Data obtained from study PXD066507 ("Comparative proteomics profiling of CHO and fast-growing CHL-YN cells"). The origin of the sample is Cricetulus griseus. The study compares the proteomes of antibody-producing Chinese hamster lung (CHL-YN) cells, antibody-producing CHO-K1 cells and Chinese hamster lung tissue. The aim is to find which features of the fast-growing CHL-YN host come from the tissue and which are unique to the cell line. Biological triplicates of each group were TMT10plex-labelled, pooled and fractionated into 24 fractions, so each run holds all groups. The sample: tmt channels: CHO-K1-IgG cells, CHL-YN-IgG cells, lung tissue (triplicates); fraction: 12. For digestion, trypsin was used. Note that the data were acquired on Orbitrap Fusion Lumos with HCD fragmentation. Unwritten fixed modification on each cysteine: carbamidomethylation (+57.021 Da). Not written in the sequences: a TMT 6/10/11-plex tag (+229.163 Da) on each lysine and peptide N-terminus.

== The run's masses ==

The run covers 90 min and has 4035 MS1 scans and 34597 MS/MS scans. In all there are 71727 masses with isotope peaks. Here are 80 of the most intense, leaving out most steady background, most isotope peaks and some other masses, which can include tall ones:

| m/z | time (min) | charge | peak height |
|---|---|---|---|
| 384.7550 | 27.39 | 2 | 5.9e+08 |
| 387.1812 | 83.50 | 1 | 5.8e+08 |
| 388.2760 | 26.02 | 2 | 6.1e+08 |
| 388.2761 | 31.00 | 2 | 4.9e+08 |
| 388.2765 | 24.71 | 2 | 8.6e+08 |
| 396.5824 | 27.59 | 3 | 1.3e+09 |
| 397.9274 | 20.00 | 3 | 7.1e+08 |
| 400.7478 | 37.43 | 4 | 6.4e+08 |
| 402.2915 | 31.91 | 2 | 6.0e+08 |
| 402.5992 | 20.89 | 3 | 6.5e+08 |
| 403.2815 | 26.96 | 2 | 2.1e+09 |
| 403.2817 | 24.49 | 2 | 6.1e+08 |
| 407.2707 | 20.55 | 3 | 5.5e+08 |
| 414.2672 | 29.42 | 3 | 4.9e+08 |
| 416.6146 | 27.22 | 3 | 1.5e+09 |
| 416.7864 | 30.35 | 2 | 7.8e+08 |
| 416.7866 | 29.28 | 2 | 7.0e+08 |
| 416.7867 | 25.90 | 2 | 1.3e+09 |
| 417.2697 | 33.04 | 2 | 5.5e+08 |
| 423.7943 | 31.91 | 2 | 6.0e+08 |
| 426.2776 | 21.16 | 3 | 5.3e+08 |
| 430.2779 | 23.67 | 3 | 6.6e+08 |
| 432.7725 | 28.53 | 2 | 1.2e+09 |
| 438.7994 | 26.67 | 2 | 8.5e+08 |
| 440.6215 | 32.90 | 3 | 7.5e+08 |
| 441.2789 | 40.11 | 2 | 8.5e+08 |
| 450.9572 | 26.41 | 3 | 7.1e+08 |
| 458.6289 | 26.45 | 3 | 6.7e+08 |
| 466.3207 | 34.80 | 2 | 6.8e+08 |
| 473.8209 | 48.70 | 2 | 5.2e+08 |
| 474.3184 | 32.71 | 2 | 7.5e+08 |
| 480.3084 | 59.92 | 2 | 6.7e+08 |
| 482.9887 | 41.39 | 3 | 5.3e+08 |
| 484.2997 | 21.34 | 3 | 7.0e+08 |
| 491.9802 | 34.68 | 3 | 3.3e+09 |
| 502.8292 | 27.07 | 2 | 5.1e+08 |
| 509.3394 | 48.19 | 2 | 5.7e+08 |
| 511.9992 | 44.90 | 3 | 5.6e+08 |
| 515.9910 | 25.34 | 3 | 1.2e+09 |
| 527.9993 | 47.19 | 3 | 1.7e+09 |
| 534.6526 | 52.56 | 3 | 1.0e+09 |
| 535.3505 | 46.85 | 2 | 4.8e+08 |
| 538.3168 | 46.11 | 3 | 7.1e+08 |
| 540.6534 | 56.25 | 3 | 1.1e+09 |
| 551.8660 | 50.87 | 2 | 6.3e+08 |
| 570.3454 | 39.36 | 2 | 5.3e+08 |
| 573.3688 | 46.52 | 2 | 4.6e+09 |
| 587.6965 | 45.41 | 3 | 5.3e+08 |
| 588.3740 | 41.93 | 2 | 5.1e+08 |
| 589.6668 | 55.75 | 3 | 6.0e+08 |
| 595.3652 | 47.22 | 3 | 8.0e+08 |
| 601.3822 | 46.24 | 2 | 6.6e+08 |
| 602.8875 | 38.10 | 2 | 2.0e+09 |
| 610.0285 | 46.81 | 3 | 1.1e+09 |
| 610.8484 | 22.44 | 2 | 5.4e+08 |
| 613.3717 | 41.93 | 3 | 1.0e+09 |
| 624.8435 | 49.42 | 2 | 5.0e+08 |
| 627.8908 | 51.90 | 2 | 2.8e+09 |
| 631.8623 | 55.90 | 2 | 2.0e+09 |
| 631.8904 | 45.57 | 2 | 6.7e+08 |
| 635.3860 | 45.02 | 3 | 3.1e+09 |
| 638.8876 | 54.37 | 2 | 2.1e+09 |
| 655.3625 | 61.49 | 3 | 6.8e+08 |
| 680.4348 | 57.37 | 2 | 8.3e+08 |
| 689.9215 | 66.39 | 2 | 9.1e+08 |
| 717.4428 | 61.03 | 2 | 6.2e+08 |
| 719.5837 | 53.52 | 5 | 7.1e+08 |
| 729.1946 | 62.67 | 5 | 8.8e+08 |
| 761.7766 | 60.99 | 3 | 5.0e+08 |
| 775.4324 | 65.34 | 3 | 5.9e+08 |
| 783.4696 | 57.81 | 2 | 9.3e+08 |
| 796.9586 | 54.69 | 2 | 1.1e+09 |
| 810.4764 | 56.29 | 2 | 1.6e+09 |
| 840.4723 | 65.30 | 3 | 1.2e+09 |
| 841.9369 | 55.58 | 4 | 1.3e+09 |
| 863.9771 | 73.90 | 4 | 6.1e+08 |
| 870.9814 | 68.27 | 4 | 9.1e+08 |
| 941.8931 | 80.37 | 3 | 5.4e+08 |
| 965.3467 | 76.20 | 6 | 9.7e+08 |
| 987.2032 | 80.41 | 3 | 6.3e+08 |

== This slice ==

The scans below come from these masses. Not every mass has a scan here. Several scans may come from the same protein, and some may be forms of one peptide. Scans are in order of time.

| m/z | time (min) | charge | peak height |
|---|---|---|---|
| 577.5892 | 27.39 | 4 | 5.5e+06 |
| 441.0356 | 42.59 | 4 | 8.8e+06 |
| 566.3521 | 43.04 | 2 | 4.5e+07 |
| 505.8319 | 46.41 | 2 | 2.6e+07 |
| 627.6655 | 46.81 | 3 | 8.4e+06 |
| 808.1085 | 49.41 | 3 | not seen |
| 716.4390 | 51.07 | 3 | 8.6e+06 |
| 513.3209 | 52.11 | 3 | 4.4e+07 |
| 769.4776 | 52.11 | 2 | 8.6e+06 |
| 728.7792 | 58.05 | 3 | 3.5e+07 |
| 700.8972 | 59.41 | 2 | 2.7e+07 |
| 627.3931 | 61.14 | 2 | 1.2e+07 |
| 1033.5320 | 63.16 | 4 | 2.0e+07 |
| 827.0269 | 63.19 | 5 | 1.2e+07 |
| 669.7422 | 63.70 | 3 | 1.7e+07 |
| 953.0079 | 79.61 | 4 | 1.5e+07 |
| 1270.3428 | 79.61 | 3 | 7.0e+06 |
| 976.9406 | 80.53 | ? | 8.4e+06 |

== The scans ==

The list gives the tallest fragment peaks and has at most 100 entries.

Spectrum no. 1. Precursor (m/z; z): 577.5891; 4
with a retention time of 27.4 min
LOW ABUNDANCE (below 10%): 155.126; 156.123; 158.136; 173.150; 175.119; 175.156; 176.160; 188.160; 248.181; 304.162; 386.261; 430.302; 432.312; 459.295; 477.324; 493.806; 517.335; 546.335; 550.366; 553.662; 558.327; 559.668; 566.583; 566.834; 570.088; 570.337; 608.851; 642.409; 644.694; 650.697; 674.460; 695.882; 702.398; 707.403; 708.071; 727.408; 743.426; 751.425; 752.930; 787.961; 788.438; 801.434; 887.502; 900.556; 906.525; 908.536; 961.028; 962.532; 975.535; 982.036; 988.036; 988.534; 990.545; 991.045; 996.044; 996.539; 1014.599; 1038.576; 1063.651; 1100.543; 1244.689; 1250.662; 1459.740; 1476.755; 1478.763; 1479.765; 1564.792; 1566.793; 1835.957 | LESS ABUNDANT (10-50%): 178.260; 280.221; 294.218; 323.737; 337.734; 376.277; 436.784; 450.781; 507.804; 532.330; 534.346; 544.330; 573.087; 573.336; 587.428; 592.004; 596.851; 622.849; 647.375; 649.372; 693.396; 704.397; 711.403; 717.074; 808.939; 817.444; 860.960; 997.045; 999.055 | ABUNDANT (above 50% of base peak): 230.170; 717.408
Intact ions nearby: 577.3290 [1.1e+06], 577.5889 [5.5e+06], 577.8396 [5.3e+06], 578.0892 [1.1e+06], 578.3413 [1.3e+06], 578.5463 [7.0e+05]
Annotated peaks: 376.277 (y1); 477.324 (y2); 534.346 (y3); 649.372 (y4); 1063.651 (y6); 532.330 (y6²⁺); 596.851 (y7²⁺); 647.375 (y8²⁺); 704.397 (y9²⁺); 817.444 (y11²⁺); 860.960 (y12²⁺); 587.428 (b1); 294.218 (b1²⁺); 674.460 (b2); 337.734 (b2²⁺); 386.261 (b3²⁺); 900.556 (b4); 450.781 (b4²⁺); 1014.599 (b5); 507.804 (b5²⁺); 558.327 (b6²⁺); 1244.689 (b7); 622.849 (b7²⁺); 553.662 (b9³⁺); 887.502 (b10²⁺); 592.004 (b10³⁺); 644.694 (b12³⁺); 695.882 (y9-NH3²⁺); 808.939 (y11-NH3²⁺); 573.087 (p-H2O⁴⁺); 573.336 (p-NH3⁴⁺); 544.330 (int. EGK); 230.170 (tag ion)
Top hit: KSPENTEGKDGTK
Estimated confidence: 0.99

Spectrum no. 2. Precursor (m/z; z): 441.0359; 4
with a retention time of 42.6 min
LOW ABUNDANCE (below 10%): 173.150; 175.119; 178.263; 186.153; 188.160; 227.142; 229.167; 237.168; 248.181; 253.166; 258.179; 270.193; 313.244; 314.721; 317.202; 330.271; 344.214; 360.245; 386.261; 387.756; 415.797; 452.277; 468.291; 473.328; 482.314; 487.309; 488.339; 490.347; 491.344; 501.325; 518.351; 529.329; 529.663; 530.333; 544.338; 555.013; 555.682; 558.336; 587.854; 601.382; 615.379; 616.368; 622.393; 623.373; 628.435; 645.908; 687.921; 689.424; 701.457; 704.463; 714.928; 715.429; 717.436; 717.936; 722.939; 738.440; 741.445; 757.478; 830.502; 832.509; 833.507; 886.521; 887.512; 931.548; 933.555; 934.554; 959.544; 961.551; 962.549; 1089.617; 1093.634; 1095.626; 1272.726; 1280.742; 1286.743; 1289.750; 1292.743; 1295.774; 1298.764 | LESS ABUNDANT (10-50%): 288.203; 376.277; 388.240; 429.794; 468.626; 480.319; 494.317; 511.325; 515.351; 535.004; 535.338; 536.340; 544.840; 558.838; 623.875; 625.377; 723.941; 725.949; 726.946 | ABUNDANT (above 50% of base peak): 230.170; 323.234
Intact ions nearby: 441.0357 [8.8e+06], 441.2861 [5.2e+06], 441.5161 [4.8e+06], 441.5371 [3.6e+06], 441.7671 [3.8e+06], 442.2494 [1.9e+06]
Annotated peaks: 376.277 (y1); 323.234 (y3²⁺); 387.756 (y4²⁺); 452.277 (y5²⁺); 482.314 (y8³⁺); 317.202 (b1); 388.240 (b2); 501.325 (b3); 429.794 (b4²⁺); 494.317 (b5²⁺); 558.838 (b6²⁺); 615.379 (b7²⁺); 515.351 (y2-NH3); 258.179 (y2-NH3²⁺); 628.435 (y3-NH3); 314.721 (y3-NH3²⁺); 757.478 (y4-NH3); 886.521 (y5-NH3); 622.393 (y6-NH3²⁺); 360.245 (a2); 473.328 (a3); 230.170 (tag ion)
Top hit: SALKEELRK
Estimated confidence: 0.99

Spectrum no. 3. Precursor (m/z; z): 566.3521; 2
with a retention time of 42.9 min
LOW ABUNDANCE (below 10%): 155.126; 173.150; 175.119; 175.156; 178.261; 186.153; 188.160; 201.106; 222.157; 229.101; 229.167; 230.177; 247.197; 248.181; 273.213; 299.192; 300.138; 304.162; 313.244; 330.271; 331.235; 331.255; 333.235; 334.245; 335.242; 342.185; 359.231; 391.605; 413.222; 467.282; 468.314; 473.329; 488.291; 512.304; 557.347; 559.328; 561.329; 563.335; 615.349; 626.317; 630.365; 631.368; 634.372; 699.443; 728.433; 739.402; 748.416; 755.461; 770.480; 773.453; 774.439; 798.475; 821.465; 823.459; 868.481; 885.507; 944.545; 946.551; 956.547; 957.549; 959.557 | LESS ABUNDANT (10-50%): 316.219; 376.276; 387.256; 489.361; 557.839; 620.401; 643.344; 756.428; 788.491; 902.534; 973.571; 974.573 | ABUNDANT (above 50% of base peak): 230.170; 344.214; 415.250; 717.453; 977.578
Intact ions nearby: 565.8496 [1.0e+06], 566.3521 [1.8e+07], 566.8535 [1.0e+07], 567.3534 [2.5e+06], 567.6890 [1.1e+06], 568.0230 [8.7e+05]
Annotated peaks: no ion series assigned
Top hit: none found

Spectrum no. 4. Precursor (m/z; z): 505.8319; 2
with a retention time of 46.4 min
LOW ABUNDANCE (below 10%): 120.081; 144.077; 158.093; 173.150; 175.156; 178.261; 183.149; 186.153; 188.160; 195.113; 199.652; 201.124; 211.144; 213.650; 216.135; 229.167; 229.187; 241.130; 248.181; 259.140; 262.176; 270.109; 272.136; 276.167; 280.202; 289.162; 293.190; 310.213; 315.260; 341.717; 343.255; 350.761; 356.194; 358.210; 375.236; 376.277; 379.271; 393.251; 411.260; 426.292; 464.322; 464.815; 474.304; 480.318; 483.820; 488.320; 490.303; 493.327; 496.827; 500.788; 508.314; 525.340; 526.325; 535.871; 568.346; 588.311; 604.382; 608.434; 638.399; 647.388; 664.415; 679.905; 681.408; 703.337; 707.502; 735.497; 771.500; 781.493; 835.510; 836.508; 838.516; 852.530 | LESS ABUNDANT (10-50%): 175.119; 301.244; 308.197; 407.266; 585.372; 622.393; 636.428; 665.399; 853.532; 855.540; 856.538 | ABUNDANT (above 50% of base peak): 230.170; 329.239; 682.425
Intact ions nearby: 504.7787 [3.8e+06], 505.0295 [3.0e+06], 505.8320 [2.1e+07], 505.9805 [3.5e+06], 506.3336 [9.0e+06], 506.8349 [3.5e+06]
Annotated peaks: 175.119 (y1); 276.167 (y2); 375.236 (y3); 488.320 (y4); 585.372 (y5); 293.190 (y5²⁺); 682.425 (y6); 341.717 (y6²⁺); 329.239 (b1); 426.292 (b2); 636.428 (b4); 735.497 (b5); 158.093 (y1-NH3); 259.140 (y2-NH3); 358.210 (y3-NH3); 568.346 (y5-NH3); 664.415 (y6-H2O); 665.399 (y6-NH3); 301.244 (a1); 608.434 (a4); 707.502 (a5); 496.827 (p-H2O²⁺); 183.149 (int. PL-CO); 195.113 (int. PP); 201.124 (int. VT); 211.144 (int. PL); 308.197 (int. PPL); 310.213 (int. PLV); 407.266 (int. PPLV); 411.260 (int. PLVT); 508.314 (int. PPLVT); 230.170 (tag ion)
Top hit: VPPLVTR
Estimated confidence: 0.99

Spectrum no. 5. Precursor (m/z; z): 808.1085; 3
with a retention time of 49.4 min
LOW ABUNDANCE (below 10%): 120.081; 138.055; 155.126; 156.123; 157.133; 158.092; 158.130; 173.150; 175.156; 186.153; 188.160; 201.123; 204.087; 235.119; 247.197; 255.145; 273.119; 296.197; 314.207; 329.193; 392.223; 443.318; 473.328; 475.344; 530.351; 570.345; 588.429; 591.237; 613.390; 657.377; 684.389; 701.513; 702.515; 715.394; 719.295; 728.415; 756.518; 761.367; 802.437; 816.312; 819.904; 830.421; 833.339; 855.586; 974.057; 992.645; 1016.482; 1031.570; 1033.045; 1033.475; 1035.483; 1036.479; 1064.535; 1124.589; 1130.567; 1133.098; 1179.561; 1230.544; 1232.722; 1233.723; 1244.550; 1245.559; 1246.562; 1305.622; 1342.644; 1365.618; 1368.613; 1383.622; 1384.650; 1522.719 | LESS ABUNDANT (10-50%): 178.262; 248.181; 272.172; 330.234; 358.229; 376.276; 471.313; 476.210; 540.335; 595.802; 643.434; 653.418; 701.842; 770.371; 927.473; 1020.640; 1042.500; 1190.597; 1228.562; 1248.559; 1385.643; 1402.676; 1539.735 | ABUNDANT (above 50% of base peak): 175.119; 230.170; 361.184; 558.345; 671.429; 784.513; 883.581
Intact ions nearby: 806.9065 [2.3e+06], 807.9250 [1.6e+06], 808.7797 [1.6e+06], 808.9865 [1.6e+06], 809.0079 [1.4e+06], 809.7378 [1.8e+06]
Annotated peaks: 175.119 (y1); 361.184 (y3); 476.210 (y4); 591.237 (y5); 719.295 (y6); 833.339 (y7); 1190.597 (y8); 595.802 (y8²⁺); 1305.622 (y9); 1402.676 (y10); 701.842 (y10²⁺); 1539.735 (y11); 770.371 (y11²⁺); 819.904 (y12²⁺); 1033.045 (y16²⁺); 358.229 (b1); 471.313 (b2); 558.345 (b3); 671.429 (b4); 784.513 (b5); 883.581 (b6); 1020.640 (b7); 1232.722 (b9); 974.057 (b13²⁺); 1031.570 (b14²⁺); 158.092 (y1-NH3); 273.119 (y2-NH3); 816.312 (y7-NH3); 1385.643 (y10-NH3); 1522.719 (y11-NH3); 761.367 (y11-H2O²⁺); 540.335 (b3-H2O); 653.418 (b4-H2O); 330.234 (a1); 443.318 (a2); 530.351 (a3); 643.434 (a4); 756.518 (a5); 855.586 (a6); 992.645 (a7); 802.437 (p-NH3³⁺); 201.123 (int. LS); 235.119 (int. HP); 296.197 (int. LSI-H2O); 314.207 (int. LSI); 570.345 (int. PDK); 684.389 (int. PDKN); 715.394 (int. DKNQ); 927.473 (int. PDKNQD); 230.170 (tag ion); 1233.723 (b9 isotope)
Top hit: QLSILVHPDKNQDDADR
Estimated confidence: 0.99

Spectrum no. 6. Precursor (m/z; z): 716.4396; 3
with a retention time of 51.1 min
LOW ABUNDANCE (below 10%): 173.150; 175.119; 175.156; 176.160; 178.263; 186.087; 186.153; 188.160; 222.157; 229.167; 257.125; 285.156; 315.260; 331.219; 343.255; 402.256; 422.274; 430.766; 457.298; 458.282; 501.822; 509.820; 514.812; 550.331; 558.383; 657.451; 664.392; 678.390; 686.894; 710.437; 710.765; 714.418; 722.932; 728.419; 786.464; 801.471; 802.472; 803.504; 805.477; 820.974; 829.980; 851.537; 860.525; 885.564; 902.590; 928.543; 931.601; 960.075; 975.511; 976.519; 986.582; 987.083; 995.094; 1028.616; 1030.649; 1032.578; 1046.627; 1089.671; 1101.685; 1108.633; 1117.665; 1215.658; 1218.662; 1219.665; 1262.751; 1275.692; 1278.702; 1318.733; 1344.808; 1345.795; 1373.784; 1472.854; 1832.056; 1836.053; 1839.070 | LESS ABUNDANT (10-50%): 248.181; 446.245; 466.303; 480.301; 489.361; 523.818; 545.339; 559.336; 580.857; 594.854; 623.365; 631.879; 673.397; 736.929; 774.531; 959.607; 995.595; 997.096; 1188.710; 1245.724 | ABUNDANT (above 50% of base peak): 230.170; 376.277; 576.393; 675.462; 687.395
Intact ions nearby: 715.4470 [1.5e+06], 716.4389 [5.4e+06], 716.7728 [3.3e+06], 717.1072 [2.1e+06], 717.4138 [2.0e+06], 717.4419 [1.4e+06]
Annotated peaks: 376.277 (y1); 489.361 (y2); 576.393 (y3); 675.462 (y4); 774.531 (y5); 902.590 (y6); 1030.649 (y8); 1101.685 (y9); 1344.808 (y12); 851.537 (y13²⁺); 331.219 (b1); 446.245 (b2); 803.504 (b3); 402.256 (b3²⁺); 860.525 (b4); 430.766 (b4²⁺); 480.301 (b5²⁺); 1046.627 (b6); 523.818 (b6²⁺); 1117.665 (b7); 559.336 (b7²⁺); 1188.710 (b8); 594.854 (b8²⁺); 1245.724 (b9); 623.365 (b9²⁺); 1373.784 (b10); 687.395 (b10²⁺); 1472.854 (b11); 736.929 (b11²⁺); 786.464 (b12²⁺); 829.980 (b13²⁺); 558.383 (y3-H2O); 657.451 (y4-H2O); 885.564 (y6-NH3); 664.392 (y12-NH3²⁺); 1028.616 (b6-H2O); 514.812 (b6-H2O²⁺); 550.331 (b7-H2O²⁺); 678.390 (b10-H2O²⁺); 728.419 (b11-NH3²⁺); 820.974 (b13-H2O²⁺); 1089.671 (a7); 1345.795 (a10); 710.437 (p-H2O³⁺); 710.765 (p-NH3³⁺); 186.087 (int. GQ); 257.125 (int. AGQ); 285.156 (int. GQV); 230.170 (tag ion)
Top hit: TDKGVSAAGQVVSLK
Estimated confidence: 0.99

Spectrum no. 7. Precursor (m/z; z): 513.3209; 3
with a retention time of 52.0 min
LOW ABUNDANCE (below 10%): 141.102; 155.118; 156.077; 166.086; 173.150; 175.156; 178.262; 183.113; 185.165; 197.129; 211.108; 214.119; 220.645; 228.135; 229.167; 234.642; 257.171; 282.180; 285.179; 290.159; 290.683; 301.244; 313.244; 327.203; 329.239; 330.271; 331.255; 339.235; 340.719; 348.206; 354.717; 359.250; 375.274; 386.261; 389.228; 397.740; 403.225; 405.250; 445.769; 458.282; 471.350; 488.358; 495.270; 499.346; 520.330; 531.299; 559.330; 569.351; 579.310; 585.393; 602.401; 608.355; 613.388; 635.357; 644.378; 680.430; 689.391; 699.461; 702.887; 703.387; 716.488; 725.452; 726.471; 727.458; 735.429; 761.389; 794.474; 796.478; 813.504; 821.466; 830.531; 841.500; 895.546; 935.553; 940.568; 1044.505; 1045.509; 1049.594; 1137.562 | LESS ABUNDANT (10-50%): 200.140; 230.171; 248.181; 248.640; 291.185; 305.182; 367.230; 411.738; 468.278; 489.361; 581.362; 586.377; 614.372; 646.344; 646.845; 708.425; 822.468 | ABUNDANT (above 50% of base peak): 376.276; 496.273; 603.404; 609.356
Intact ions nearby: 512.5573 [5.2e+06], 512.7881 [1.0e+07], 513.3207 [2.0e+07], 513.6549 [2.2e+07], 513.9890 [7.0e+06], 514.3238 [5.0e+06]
Annotated peaks: 376.276 (y1); 489.361 (y2); 603.404 (y3); 716.488 (y4); 830.531 (y5); 367.230 (b1); 496.273 (b2); 248.640 (b2²⁺); 609.356 (b3); 305.182 (b3²⁺); 708.425 (b4); 354.717 (b4²⁺); 822.468 (b5); 411.738 (b5²⁺); 935.553 (b6); 468.278 (b6²⁺); 1049.594 (b7); 359.250 (y1-NH3); 471.350 (y2-H2O); 585.393 (y3-H2O); 699.461 (y4-NH3); 813.504 (y5-NH3); 403.225 (b5-NH3²⁺); 339.235 (a1); 581.362 (a3); 680.430 (a4); 794.474 (a5); 200.140 (int. NI-CO); 214.119 (int. VN); 228.135 (int. NI); 327.203 (int. IVN); 230.171 (tag ion)
Top hit: HEIVNINLK
Estimated confidence: 0.99

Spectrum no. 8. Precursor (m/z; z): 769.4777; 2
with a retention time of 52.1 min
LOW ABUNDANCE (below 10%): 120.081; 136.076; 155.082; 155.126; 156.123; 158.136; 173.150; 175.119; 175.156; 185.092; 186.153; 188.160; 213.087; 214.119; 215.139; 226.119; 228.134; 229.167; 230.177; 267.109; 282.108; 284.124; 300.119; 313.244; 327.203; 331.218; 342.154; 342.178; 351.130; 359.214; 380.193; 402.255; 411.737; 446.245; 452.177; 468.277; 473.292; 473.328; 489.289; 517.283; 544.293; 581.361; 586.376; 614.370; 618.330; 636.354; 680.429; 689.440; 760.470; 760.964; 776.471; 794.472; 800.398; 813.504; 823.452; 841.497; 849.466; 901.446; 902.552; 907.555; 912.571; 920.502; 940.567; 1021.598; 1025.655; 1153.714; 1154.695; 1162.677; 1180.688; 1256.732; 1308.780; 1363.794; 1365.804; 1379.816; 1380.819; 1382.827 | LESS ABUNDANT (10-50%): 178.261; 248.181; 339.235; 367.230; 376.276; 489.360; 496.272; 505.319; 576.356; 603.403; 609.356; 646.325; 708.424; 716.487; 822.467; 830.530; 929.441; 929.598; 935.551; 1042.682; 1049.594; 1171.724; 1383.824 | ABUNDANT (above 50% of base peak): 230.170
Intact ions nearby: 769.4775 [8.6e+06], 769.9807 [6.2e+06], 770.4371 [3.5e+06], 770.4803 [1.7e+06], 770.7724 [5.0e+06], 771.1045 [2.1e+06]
The same neutral mass as scan 7, at another charge and at about the same time. Recurring here: scan 7's b6, b6²⁺, b7, y1, y2, y3, y4 and y5.
Annotated peaks: 376.276 (y1); 489.360 (y2); 603.403 (y3); 716.487 (y4); 830.530 (y5); 929.598 (y6); 1042.682 (y7); 1171.724 (y8); 367.230 (b1); 496.272 (b2); 609.356 (b3); 708.424 (b4); 822.467 (b5); 411.737 (b5²⁺); 935.551 (b6); 468.277 (b6²⁺); 1049.594 (b7); 1162.677 (b8); 813.504 (y5-NH3); 912.571 (y6-NH3); 1025.655 (y7-NH3); 1153.714 (y8-H2O); 1154.695 (y8-NH3); 339.235 (a1); 581.361 (a3); 680.429 (a4); 794.472 (a5); 907.555 (a6); 1021.598 (a7); 760.470 (p-H2O²⁺); 760.964 (p-NH3²⁺); 214.119 (int. VN); 228.134 (int. NI); 327.203 (int. IVN); 342.178 (int. NIN); 230.170 (tag ion)
Top hit: HEIVNINLK
Estimated confidence: 0.99
Likely interfering peptide: ESAEPGEPDSSTLSLAEK (3+, m/z 769.07): 446.245 (b2); 505.319 (y2); 517.283 (b3); 576.356 (y3); 646.325 (b4); 689.440 (y4); 776.471 (y5); 800.398 (b6); 929.441 (b7)

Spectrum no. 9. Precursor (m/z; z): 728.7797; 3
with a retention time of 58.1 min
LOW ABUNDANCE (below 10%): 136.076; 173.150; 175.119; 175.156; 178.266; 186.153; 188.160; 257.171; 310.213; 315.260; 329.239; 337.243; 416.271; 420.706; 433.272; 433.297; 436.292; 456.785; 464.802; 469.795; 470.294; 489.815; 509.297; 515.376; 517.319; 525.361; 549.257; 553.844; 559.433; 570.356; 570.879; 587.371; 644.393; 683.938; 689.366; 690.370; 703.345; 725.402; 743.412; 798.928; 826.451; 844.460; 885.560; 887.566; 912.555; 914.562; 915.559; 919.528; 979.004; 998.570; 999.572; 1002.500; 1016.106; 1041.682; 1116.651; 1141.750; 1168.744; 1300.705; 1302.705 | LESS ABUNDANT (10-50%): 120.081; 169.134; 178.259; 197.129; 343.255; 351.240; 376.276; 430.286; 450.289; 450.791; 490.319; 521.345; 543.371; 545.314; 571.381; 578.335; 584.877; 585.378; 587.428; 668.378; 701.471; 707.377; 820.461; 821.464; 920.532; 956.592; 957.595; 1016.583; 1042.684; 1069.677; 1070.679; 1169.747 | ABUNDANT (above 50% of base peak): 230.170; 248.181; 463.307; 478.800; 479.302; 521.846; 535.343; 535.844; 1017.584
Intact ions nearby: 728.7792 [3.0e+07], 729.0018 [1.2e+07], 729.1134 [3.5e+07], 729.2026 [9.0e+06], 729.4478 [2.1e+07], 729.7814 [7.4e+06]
Annotated peaks: 376.276 (y1); 463.307 (y2); 578.335 (y3); 707.377 (y4); 820.461 (y5); 919.528 (y6); 1016.583 (y7); 587.428 (b1); 701.471 (b2); 351.240 (b2²⁺); 450.289 (b4²⁺); 956.592 (b5); 478.800 (b5²⁺); 1069.677 (b6); 535.343 (b6²⁺); 1168.744 (b7); 584.877 (b7²⁺); 689.366 (y4-H2O); 998.570 (y7-H2O); 469.795 (b5-H2O²⁺); 559.433 (a1); 1041.682 (a6); 310.213 (int. LVP); 230.170 (tag ion); 470.294 (b5-H2O²⁺ isotope); 999.572 (y7-H2O isotope)
Top hit: KNPTGLVPVLEDSK
Estimated confidence: 0.99

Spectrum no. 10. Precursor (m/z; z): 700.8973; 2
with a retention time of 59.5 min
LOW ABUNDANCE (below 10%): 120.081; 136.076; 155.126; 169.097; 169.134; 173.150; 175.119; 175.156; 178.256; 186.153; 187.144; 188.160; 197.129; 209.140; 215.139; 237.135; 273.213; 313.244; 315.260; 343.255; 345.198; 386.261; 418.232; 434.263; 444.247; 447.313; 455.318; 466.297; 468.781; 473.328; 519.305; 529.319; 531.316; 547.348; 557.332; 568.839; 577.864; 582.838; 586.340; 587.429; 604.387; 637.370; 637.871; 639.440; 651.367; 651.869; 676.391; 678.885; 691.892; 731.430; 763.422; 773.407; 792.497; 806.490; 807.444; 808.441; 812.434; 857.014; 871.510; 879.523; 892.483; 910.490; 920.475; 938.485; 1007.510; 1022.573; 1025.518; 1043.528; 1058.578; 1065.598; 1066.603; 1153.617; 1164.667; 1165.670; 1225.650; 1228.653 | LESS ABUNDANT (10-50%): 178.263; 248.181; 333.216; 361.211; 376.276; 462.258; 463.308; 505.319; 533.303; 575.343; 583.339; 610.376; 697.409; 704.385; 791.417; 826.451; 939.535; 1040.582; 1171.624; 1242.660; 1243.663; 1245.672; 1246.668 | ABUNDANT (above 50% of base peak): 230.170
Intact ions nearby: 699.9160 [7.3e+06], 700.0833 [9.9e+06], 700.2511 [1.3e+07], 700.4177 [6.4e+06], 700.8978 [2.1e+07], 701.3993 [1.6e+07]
Annotated peaks: 376.276 (y1); 463.308 (y2); 610.376 (y3); 697.409 (y4); 826.451 (y5); 939.535 (y6); 1040.582 (y7); 361.211 (b1); 462.258 (b2); 575.343 (b3); 704.385 (b4); 791.417 (b5); 938.485 (b6); 1025.518 (b7); 808.441 (y5-H2O); 1022.573 (y7-H2O); 444.247 (b2-H2O); 557.332 (b3-H2O); 773.407 (b5-H2O); 920.475 (b6-H2O); 1007.510 (b7-H2O); 333.216 (a1); 434.263 (a2); 547.348 (a3); 676.391 (a4); 763.422 (a5); 910.490 (a6); 691.892 (p-H2O²⁺); 120.081 (immonium F); 230.170 (tag ion)
Top hit: MTLESFSK
Estimated confidence: 0.99

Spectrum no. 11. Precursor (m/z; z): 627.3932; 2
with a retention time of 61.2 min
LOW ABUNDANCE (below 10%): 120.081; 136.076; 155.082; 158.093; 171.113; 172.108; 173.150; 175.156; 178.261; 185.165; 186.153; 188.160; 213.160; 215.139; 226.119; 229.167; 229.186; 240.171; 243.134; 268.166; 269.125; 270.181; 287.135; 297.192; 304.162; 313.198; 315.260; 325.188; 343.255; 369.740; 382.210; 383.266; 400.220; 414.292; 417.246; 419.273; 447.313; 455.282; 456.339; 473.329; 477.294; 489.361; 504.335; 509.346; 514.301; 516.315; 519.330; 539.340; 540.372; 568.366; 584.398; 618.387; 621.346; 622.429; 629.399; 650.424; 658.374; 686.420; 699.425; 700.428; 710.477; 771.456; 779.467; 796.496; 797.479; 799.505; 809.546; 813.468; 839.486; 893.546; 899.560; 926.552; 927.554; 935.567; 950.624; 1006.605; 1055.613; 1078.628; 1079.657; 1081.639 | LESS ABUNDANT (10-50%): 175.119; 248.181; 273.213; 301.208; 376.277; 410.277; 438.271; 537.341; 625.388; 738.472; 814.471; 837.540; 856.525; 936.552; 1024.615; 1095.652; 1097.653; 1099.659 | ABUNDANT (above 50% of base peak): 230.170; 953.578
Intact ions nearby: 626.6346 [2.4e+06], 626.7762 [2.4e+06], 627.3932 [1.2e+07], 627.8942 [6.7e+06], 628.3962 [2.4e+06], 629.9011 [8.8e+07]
Annotated peaks: 175.119 (y1); 304.162 (y2); 417.246 (y3); 516.315 (y4); 629.399 (y5); 686.420 (y6); 799.505 (y7); 856.525 (y8); 953.578 (y9); 477.294 (y9²⁺); 301.208 (b1); 455.282 (b3); 568.366 (b4); 625.388 (b5); 738.472 (b6); 837.540 (b7); 950.624 (b8); 1079.657 (b9); 158.093 (y1-NH3); 287.135 (y2-NH3); 400.220 (y3-NH3); 935.567 (y9-H2O); 936.552 (y9-NH3); 273.213 (a1); 540.372 (a4); 710.477 (a6); 809.546 (a7); 618.387 (p-H2O²⁺); 155.082 (int. PG); 171.113 (int. GL); 185.165 (int. LV-CO); 213.160 (int. LV); 215.139 (int. LE-CO); 243.134 (int. LE); 268.166 (int. PGL); 270.181 (int. GLV); 325.188 (int. PGLG); 383.266 (int. LGLV); 438.271 (int. PGLGL); 537.341 (int. PGLGLV); 230.170 (tag ion)
Top hit: APGLGLVLER
Estimated confidence: 0.99

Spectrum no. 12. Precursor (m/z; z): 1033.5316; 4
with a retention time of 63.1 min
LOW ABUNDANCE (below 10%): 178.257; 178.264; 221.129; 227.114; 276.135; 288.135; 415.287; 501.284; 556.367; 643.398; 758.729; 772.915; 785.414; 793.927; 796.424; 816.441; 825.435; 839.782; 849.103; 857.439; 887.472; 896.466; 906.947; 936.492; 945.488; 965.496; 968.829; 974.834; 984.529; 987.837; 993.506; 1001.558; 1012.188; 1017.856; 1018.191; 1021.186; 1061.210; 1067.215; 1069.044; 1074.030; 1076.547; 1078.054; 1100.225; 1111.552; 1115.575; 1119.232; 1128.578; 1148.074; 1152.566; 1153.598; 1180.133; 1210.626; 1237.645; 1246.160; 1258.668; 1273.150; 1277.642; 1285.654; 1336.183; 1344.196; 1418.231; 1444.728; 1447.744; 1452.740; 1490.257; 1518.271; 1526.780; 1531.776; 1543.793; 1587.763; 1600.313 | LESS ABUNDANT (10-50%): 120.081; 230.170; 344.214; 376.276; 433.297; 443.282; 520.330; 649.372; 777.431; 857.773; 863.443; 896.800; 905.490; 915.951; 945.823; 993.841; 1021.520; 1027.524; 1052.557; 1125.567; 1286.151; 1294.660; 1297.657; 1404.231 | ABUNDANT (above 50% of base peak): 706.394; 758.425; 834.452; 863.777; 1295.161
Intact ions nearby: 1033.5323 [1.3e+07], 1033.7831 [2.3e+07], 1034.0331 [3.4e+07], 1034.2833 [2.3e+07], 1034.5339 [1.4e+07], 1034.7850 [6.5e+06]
Annotated peaks: 376.276 (y1); 433.297 (y2); 520.330 (y3); 649.372 (y4); 706.394 (y5); 777.431 (y6); 834.452 (y7); 905.490 (y8); 1052.557 (y9); 1153.598 (y10); 1210.626 (y11); 1297.657 (y12); 1444.728 (y13); 1543.793 (y14); 344.214 (b1); 443.282 (b2); 556.367 (b3); 643.398 (b4); 758.425 (b5); 1001.558 (b7); 501.284 (b7²⁺); 793.927 (b13²⁺); 1294.660 (b24²⁺); 863.443 (b24³⁺); 1344.196 (b25²⁺); 896.466 (b25³⁺); 945.488 (b26³⁺); 993.506 (b28³⁺); 816.441 (y7-H2O); 887.472 (y8-H2O); 1526.780 (y14-NH3); 984.529 (b7-NH3); 785.414 (b13-NH3²⁺); 1027.524 (b19-NH3²⁺); 1078.054 (b20-NH3²⁺); 1128.578 (b21-NH3²⁺); 1285.654 (b24-H2O²⁺); 1286.151 (b24-NH3²⁺); 1452.740 (b27-NH3²⁺); 1531.776 (b29-NH3²⁺); 415.287 (a2); 276.135 (int. FAG); 120.081 (immonium F); 230.170 (tag ion); 863.777 (b24³⁺ isotope); 896.800 (b25³⁺ isotope); 945.823 (b26³⁺ isotope); 993.841 (b28³⁺ isotope); 1295.161 (b24²⁺ isotope)
Top hit: NVLSDSRPASSSRPGASTATTISDVFSGTFAGAGESGK
Estimated confidence: 0.99

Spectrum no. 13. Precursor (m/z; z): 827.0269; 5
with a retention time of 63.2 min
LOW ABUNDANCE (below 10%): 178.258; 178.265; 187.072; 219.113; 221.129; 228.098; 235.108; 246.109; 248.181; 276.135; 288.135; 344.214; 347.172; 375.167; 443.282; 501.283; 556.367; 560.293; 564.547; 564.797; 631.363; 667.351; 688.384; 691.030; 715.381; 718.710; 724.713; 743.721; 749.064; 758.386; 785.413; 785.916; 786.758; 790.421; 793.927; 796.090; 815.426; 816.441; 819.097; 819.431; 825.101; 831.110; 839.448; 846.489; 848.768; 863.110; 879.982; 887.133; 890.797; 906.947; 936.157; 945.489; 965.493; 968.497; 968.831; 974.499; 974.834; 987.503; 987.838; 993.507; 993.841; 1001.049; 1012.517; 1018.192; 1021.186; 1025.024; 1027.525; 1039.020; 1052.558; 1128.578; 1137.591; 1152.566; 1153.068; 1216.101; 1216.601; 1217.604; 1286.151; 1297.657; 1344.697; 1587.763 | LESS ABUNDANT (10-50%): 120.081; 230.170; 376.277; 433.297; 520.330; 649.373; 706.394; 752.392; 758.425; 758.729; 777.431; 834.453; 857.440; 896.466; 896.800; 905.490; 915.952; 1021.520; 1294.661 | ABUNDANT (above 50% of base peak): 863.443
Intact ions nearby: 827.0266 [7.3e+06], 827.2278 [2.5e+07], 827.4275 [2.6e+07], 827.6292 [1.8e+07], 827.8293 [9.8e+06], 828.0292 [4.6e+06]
The same neutral mass as scan 12, in a different charge state and at about the same time. The peaks in common include scan 12's y3, y4, y5, y6, y7, y8, y9 and y12.
Annotated peaks: 376.277 (y1); 433.297 (y2); 520.330 (y3); 649.373 (y4); 706.394 (y5); 777.431 (y6); 834.453 (y7); 905.490 (y8); 1052.558 (y9); 1297.657 (y12); 758.386 (y37⁵⁺); 344.214 (b1); 443.282 (b2); 556.367 (b3); 758.425 (b5); 501.283 (b7²⁺); 793.927 (b13²⁺); 667.351 (b18³⁺); 691.030 (b19³⁺); 724.713 (b20³⁺); 796.090 (b22³⁺); 825.101 (b23³⁺); 1294.661 (b24²⁺); 863.443 (b24³⁺); 896.466 (b25³⁺); 945.489 (b26³⁺); 974.499 (b27³⁺); 993.507 (b28³⁺); 631.363 (y4-H2O); 688.384 (y5-H2O); 816.441 (y7-H2O); 1216.101 (y24-NH3²⁺); 785.413 (b13-NH3²⁺); 1027.525 (b19-NH3²⁺); 1128.578 (b21-NH3²⁺); 1286.151 (b24-NH3²⁺); 187.072 (int. GE); 219.113 (int. FA); 228.098 (int. ASS-H2O); 235.108 (int. FS); 246.109 (int. ASS); 276.135 (int. FAG); 347.172 (int. FAGA); 120.081 (immonium F); 230.170 (tag ion); 785.916 (b13-NH3²⁺ isotope); 896.800 (b25³⁺ isotope); 974.834 (b27³⁺ isotope); 993.841 (b28³⁺ isotope); 1216.601 (y24-NH3²⁺ isotope)
Top hit: NVLSDSRPASSSRPGASTATTISDVFSGTFAGAGESGK
Estimated confidence: 0.99

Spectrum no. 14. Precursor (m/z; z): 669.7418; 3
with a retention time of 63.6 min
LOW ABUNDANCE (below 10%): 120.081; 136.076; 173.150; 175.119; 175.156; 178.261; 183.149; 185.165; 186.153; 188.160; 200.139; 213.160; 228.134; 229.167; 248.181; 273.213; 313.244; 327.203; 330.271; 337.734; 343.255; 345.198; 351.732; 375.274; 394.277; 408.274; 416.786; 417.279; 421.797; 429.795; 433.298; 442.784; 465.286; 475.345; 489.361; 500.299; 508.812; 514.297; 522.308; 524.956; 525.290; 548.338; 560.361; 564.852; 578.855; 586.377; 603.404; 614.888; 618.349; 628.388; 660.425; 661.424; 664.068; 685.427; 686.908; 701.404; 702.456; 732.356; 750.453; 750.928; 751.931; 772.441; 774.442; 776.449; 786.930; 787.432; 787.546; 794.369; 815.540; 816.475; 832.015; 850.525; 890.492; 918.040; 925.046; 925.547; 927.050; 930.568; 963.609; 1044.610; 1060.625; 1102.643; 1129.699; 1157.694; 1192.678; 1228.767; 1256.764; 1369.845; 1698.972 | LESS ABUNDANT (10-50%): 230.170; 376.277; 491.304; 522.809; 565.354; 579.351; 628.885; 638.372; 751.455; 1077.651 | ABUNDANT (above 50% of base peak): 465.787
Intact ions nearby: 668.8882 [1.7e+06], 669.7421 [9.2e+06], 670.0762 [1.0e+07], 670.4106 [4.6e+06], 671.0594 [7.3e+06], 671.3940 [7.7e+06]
Annotated peaks: 376.277 (y1); 491.304 (y2); 638.372 (y3); 751.455 (y4); 850.525 (y5); 963.609 (y6); 1077.651 (y7); 1192.678 (y8); 832.015 (y10²⁺); 345.198 (b1); 702.456 (b2); 351.732 (b2²⁺); 815.540 (b3); 408.274 (b3²⁺); 930.568 (b4); 465.787 (b4²⁺); 1044.610 (b5); 522.809 (b5²⁺); 1157.694 (b6); 579.351 (b6²⁺); 1256.764 (b7); 628.885 (b7²⁺); 1369.845 (b8); 685.427 (b8²⁺); 816.475 (b10²⁺); 1060.625 (y7-NH3); 514.297 (b5-NH3²⁺); 750.453 (b9-NH3²⁺); 787.546 (a3); 1129.699 (a6); 1228.767 (a7); 664.068 (p-NH3³⁺); 185.165 (int. LV-CO); 200.139 (int. NL-CO); 213.160 (int. LV); 228.134 (int. NL); 327.203 (int. NLV); 586.377 (int. KLN(deam)); 120.081 (immonium F); 230.170 (tag ion)
Top hit: DKLN(deam)NLVLFDK
Estimated confidence: 0.99

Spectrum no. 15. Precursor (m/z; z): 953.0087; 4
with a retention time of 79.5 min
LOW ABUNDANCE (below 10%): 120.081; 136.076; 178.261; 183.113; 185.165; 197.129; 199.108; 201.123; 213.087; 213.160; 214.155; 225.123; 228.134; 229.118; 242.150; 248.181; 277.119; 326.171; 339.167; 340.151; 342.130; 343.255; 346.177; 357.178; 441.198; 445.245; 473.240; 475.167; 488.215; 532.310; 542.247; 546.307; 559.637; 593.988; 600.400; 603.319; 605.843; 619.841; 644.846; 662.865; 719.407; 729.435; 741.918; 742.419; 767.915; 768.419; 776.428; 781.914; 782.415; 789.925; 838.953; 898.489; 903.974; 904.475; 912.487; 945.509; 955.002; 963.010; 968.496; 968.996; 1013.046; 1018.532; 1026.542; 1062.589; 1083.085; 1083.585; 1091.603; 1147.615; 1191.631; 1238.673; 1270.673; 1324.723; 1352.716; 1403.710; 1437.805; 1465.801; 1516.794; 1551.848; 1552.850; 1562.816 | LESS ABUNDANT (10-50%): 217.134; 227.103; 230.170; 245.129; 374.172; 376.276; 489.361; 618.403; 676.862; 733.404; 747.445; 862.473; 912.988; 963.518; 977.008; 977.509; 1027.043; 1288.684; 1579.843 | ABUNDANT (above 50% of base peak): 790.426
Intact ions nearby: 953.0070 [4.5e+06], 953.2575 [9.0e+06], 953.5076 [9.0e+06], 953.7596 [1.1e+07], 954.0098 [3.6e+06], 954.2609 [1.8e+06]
Annotated peaks: 376.276 (y1); 489.361 (y2); 618.403 (y3); 747.445 (y4); 862.473 (y5); 963.518 (y6); 1062.589 (y7); 1191.631 (y8); 1288.684 (y9); 644.846 (y9²⁺); 1403.710 (y10); 1516.794 (y11); 343.255 (b1); 600.400 (b3); 1091.603 (b8); 546.307 (b8²⁺); 1238.673 (b9); 619.841 (b9²⁺); 1352.716 (b10); 676.862 (b10²⁺); 1465.801 (b11); 733.404 (b11²⁺); 1579.843 (b12); 790.426 (b12²⁺); 838.953 (b13²⁺); 912.487 (b14²⁺); 977.008 (b15²⁺); 1026.542 (b16²⁺); 1083.085 (b17²⁺); 729.435 (y4-H2O); 945.509 (y6-H2O); 1270.673 (y9-H2O); 1562.816 (b12-NH3); 781.914 (b12-NH3²⁺); 903.974 (b14-NH3²⁺); 968.496 (b15-NH3²⁺); 1324.723 (a10); 1437.805 (a11); 1551.848 (a12); 183.113 (int. VT-H2O); 185.165 (int. VL-CO); 199.108 (int. PE-CO); 201.123 (int. VT); 213.087 (int. DP); 213.160 (int. VL); 214.155 (int. LQ-CO); 217.134 (int. PF-CO); 227.103 (int. PE); 228.134 (int. NL); 229.118 (int. EV); 242.150 (int. LQ); 245.129 (int. PF); 277.119 (int. FE); 326.171 (int. IDP); 342.130 (int. DPE); 357.178 (int. QID); 374.172 (int. PFE); 441.198 (int. DPEV); 473.240 (int. PFEV); 475.167 (int. TDEE); 488.215 (int. NPFE); 542.247 (int. PEVTD); 120.081 (immonium F); 136.076 (immonium Y); 230.170 (tag ion); 782.415 (b12-NH3²⁺ isotope); 904.475 (b14-NH3²⁺ isotope); 912.988 (b14²⁺ isotope); 968.996 (b15-NH3²⁺ isotope); 977.509 (b15²⁺ isotope); 1027.043 (b16²⁺ isotope); 1083.585 (b17²⁺ isotope); 1552.850 (a12 isotope)
Top hit: LTRPGSSYFNLNPFEVLQIDPEVTDEEIK
Estimated confidence: 0.99

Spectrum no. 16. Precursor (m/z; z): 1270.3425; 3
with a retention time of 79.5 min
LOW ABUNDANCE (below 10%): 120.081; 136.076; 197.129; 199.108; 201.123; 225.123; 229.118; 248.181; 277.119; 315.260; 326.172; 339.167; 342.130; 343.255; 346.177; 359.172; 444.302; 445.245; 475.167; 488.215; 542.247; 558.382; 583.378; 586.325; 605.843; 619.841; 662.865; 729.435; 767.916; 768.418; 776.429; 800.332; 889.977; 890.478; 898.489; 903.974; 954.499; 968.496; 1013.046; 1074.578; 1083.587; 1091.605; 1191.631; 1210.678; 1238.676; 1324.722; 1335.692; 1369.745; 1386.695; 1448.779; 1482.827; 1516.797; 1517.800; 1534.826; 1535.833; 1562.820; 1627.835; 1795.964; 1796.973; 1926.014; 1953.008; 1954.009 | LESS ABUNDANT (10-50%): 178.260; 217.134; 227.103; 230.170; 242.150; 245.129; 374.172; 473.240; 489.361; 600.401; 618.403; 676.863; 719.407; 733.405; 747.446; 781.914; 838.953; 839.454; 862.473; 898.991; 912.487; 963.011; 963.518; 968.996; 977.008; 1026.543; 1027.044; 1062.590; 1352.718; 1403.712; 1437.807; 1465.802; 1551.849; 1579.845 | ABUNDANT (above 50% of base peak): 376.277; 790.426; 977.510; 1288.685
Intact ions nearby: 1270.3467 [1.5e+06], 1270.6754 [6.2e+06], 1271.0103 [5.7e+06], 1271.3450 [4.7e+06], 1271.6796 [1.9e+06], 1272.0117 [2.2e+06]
Same neutral mass as scan 15, at another charge and at about the same time. The peaks in common include scan 15's y4, y5, y6, y7, y8, y9, y10 and y11.
Annotated peaks: 376.277 (y1); 489.361 (y2); 618.403 (y3); 747.446 (y4); 862.473 (y5); 963.518 (y6); 1062.590 (y7); 1191.631 (y8); 1288.685 (y9); 1403.712 (y10); 1516.797 (y11); 343.255 (b1); 444.302 (b2); 600.401 (b3); 1091.605 (b8); 1238.676 (b9); 619.841 (b9²⁺); 1352.718 (b10); 676.863 (b10²⁺); 1465.802 (b11); 733.405 (b11²⁺); 1579.845 (b12); 790.426 (b12²⁺); 838.953 (b13²⁺); 912.487 (b14²⁺); 1953.008 (b15); 977.008 (b15²⁺); 1026.543 (b16²⁺); 729.435 (y4-H2O); 1386.695 (y10-NH3); 1627.835 (y12-NH3); 583.378 (b3-NH3); 1074.578 (b8-NH3); 1335.692 (b10-NH3); 1448.779 (b11-NH3); 1562.820 (b12-NH3); 781.914 (b12-NH3²⁺); 903.974 (b14-NH3²⁺); 968.496 (b15-NH3²⁺); 315.260 (a1); 1210.678 (a9); 1324.722 (a10); 1437.807 (a11); 1551.849 (a12); 199.108 (int. PE-CO); 201.123 (int. VT); 217.134 (int. PF-CO); 227.103 (int. PE); 229.118 (int. EV); 242.150 (int. LQ); 245.129 (int. PF); 277.119 (int. FE); 326.172 (int. IDP); 342.130 (int. DPE); 359.172 (int. NPF); 374.172 (int. PFE); 473.240 (int. PFEV); 475.167 (int. TDEE); 488.215 (int. NPFE); 542.247 (int. PEVTD); 586.325 (int. PFEVL); 120.081 (immonium F); 136.076 (immonium Y); 230.170 (tag ion); 839.454 (b13²⁺ isotope); 968.996 (b15-NH3²⁺ isotope); 977.510 (b15²⁺ isotope); 1027.044 (b16²⁺ isotope); 1517.800 (y11 isotope); 1954.009 (b15 isotope)
Top hit: LTRPGSSYFNLNPFEVLQIDPEVTDEEIK
Estimated confidence: 0.99

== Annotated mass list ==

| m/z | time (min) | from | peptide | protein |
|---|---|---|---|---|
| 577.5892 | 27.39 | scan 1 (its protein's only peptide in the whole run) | KSPENTEGKDGTK | Hmgn3 (rests on one peptide) |
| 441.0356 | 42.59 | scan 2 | SALKEELRK | Gsto1 |
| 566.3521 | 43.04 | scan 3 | unassigned | - |
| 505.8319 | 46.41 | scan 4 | VPPLVTR | Gsto1 |
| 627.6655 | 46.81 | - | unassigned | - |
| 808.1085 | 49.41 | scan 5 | QLSILVHPDKNQDDADR | Dnajc8 |
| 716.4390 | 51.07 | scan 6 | TDKGVSAAGQVVSLK | Pus1 |
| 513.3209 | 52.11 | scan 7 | HEIVNINLK | Gsto1 |
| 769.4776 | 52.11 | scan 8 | HEIVNINLK | Gsto1 |
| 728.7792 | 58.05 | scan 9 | KNPTGLVPVLEDSK | Gsto1 |
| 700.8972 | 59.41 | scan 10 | MTLESFSK | Gsto1 |
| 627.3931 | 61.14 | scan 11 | APGLGLVLER | Pus1 |
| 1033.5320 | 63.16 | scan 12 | NVLSDSRPASSSRPGASTATTISDVFSGTFAGAGESGK | Coro1b |
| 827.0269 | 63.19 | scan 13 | NVLSDSRPASSSRPGASTATTISDVFSGTFAGAGESGK | Coro1b |
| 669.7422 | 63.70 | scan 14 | DKLN(deam)NLVLFDK | Rps25 |
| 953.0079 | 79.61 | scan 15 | LTRPGSSYFNLNPFEVLQIDPEVTDEEIK | Dnajc8 |
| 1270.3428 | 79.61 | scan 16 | LTRPGSSYFNLNPFEVLQIDPEVTDEEIK | Dnajc8 |
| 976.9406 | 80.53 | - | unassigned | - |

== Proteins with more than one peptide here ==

- Scans 2, 4, 7, 8, 9 and 10: 5 peptides of Glutathione S-transferase omega (Gsto1, A0A9J7FQF3). These scans cover residues 49-57, 66-79, 115-129 and 139-147 of its 240 residues.
- Scans 5, 15 and 16: 2 peptides of DnaJ homolog subfamily C member 8 (Dnajc8, G3H1Z4). These scans cover residues 46-74 and 79-95 of its 253 residues.
- Scans 6 and 11: 2 peptides of Pseudouridylate synthase 1 homolog (Pus1, G3HCC4). These scans cover residues 141-155 and 324-333 of its 423 residues.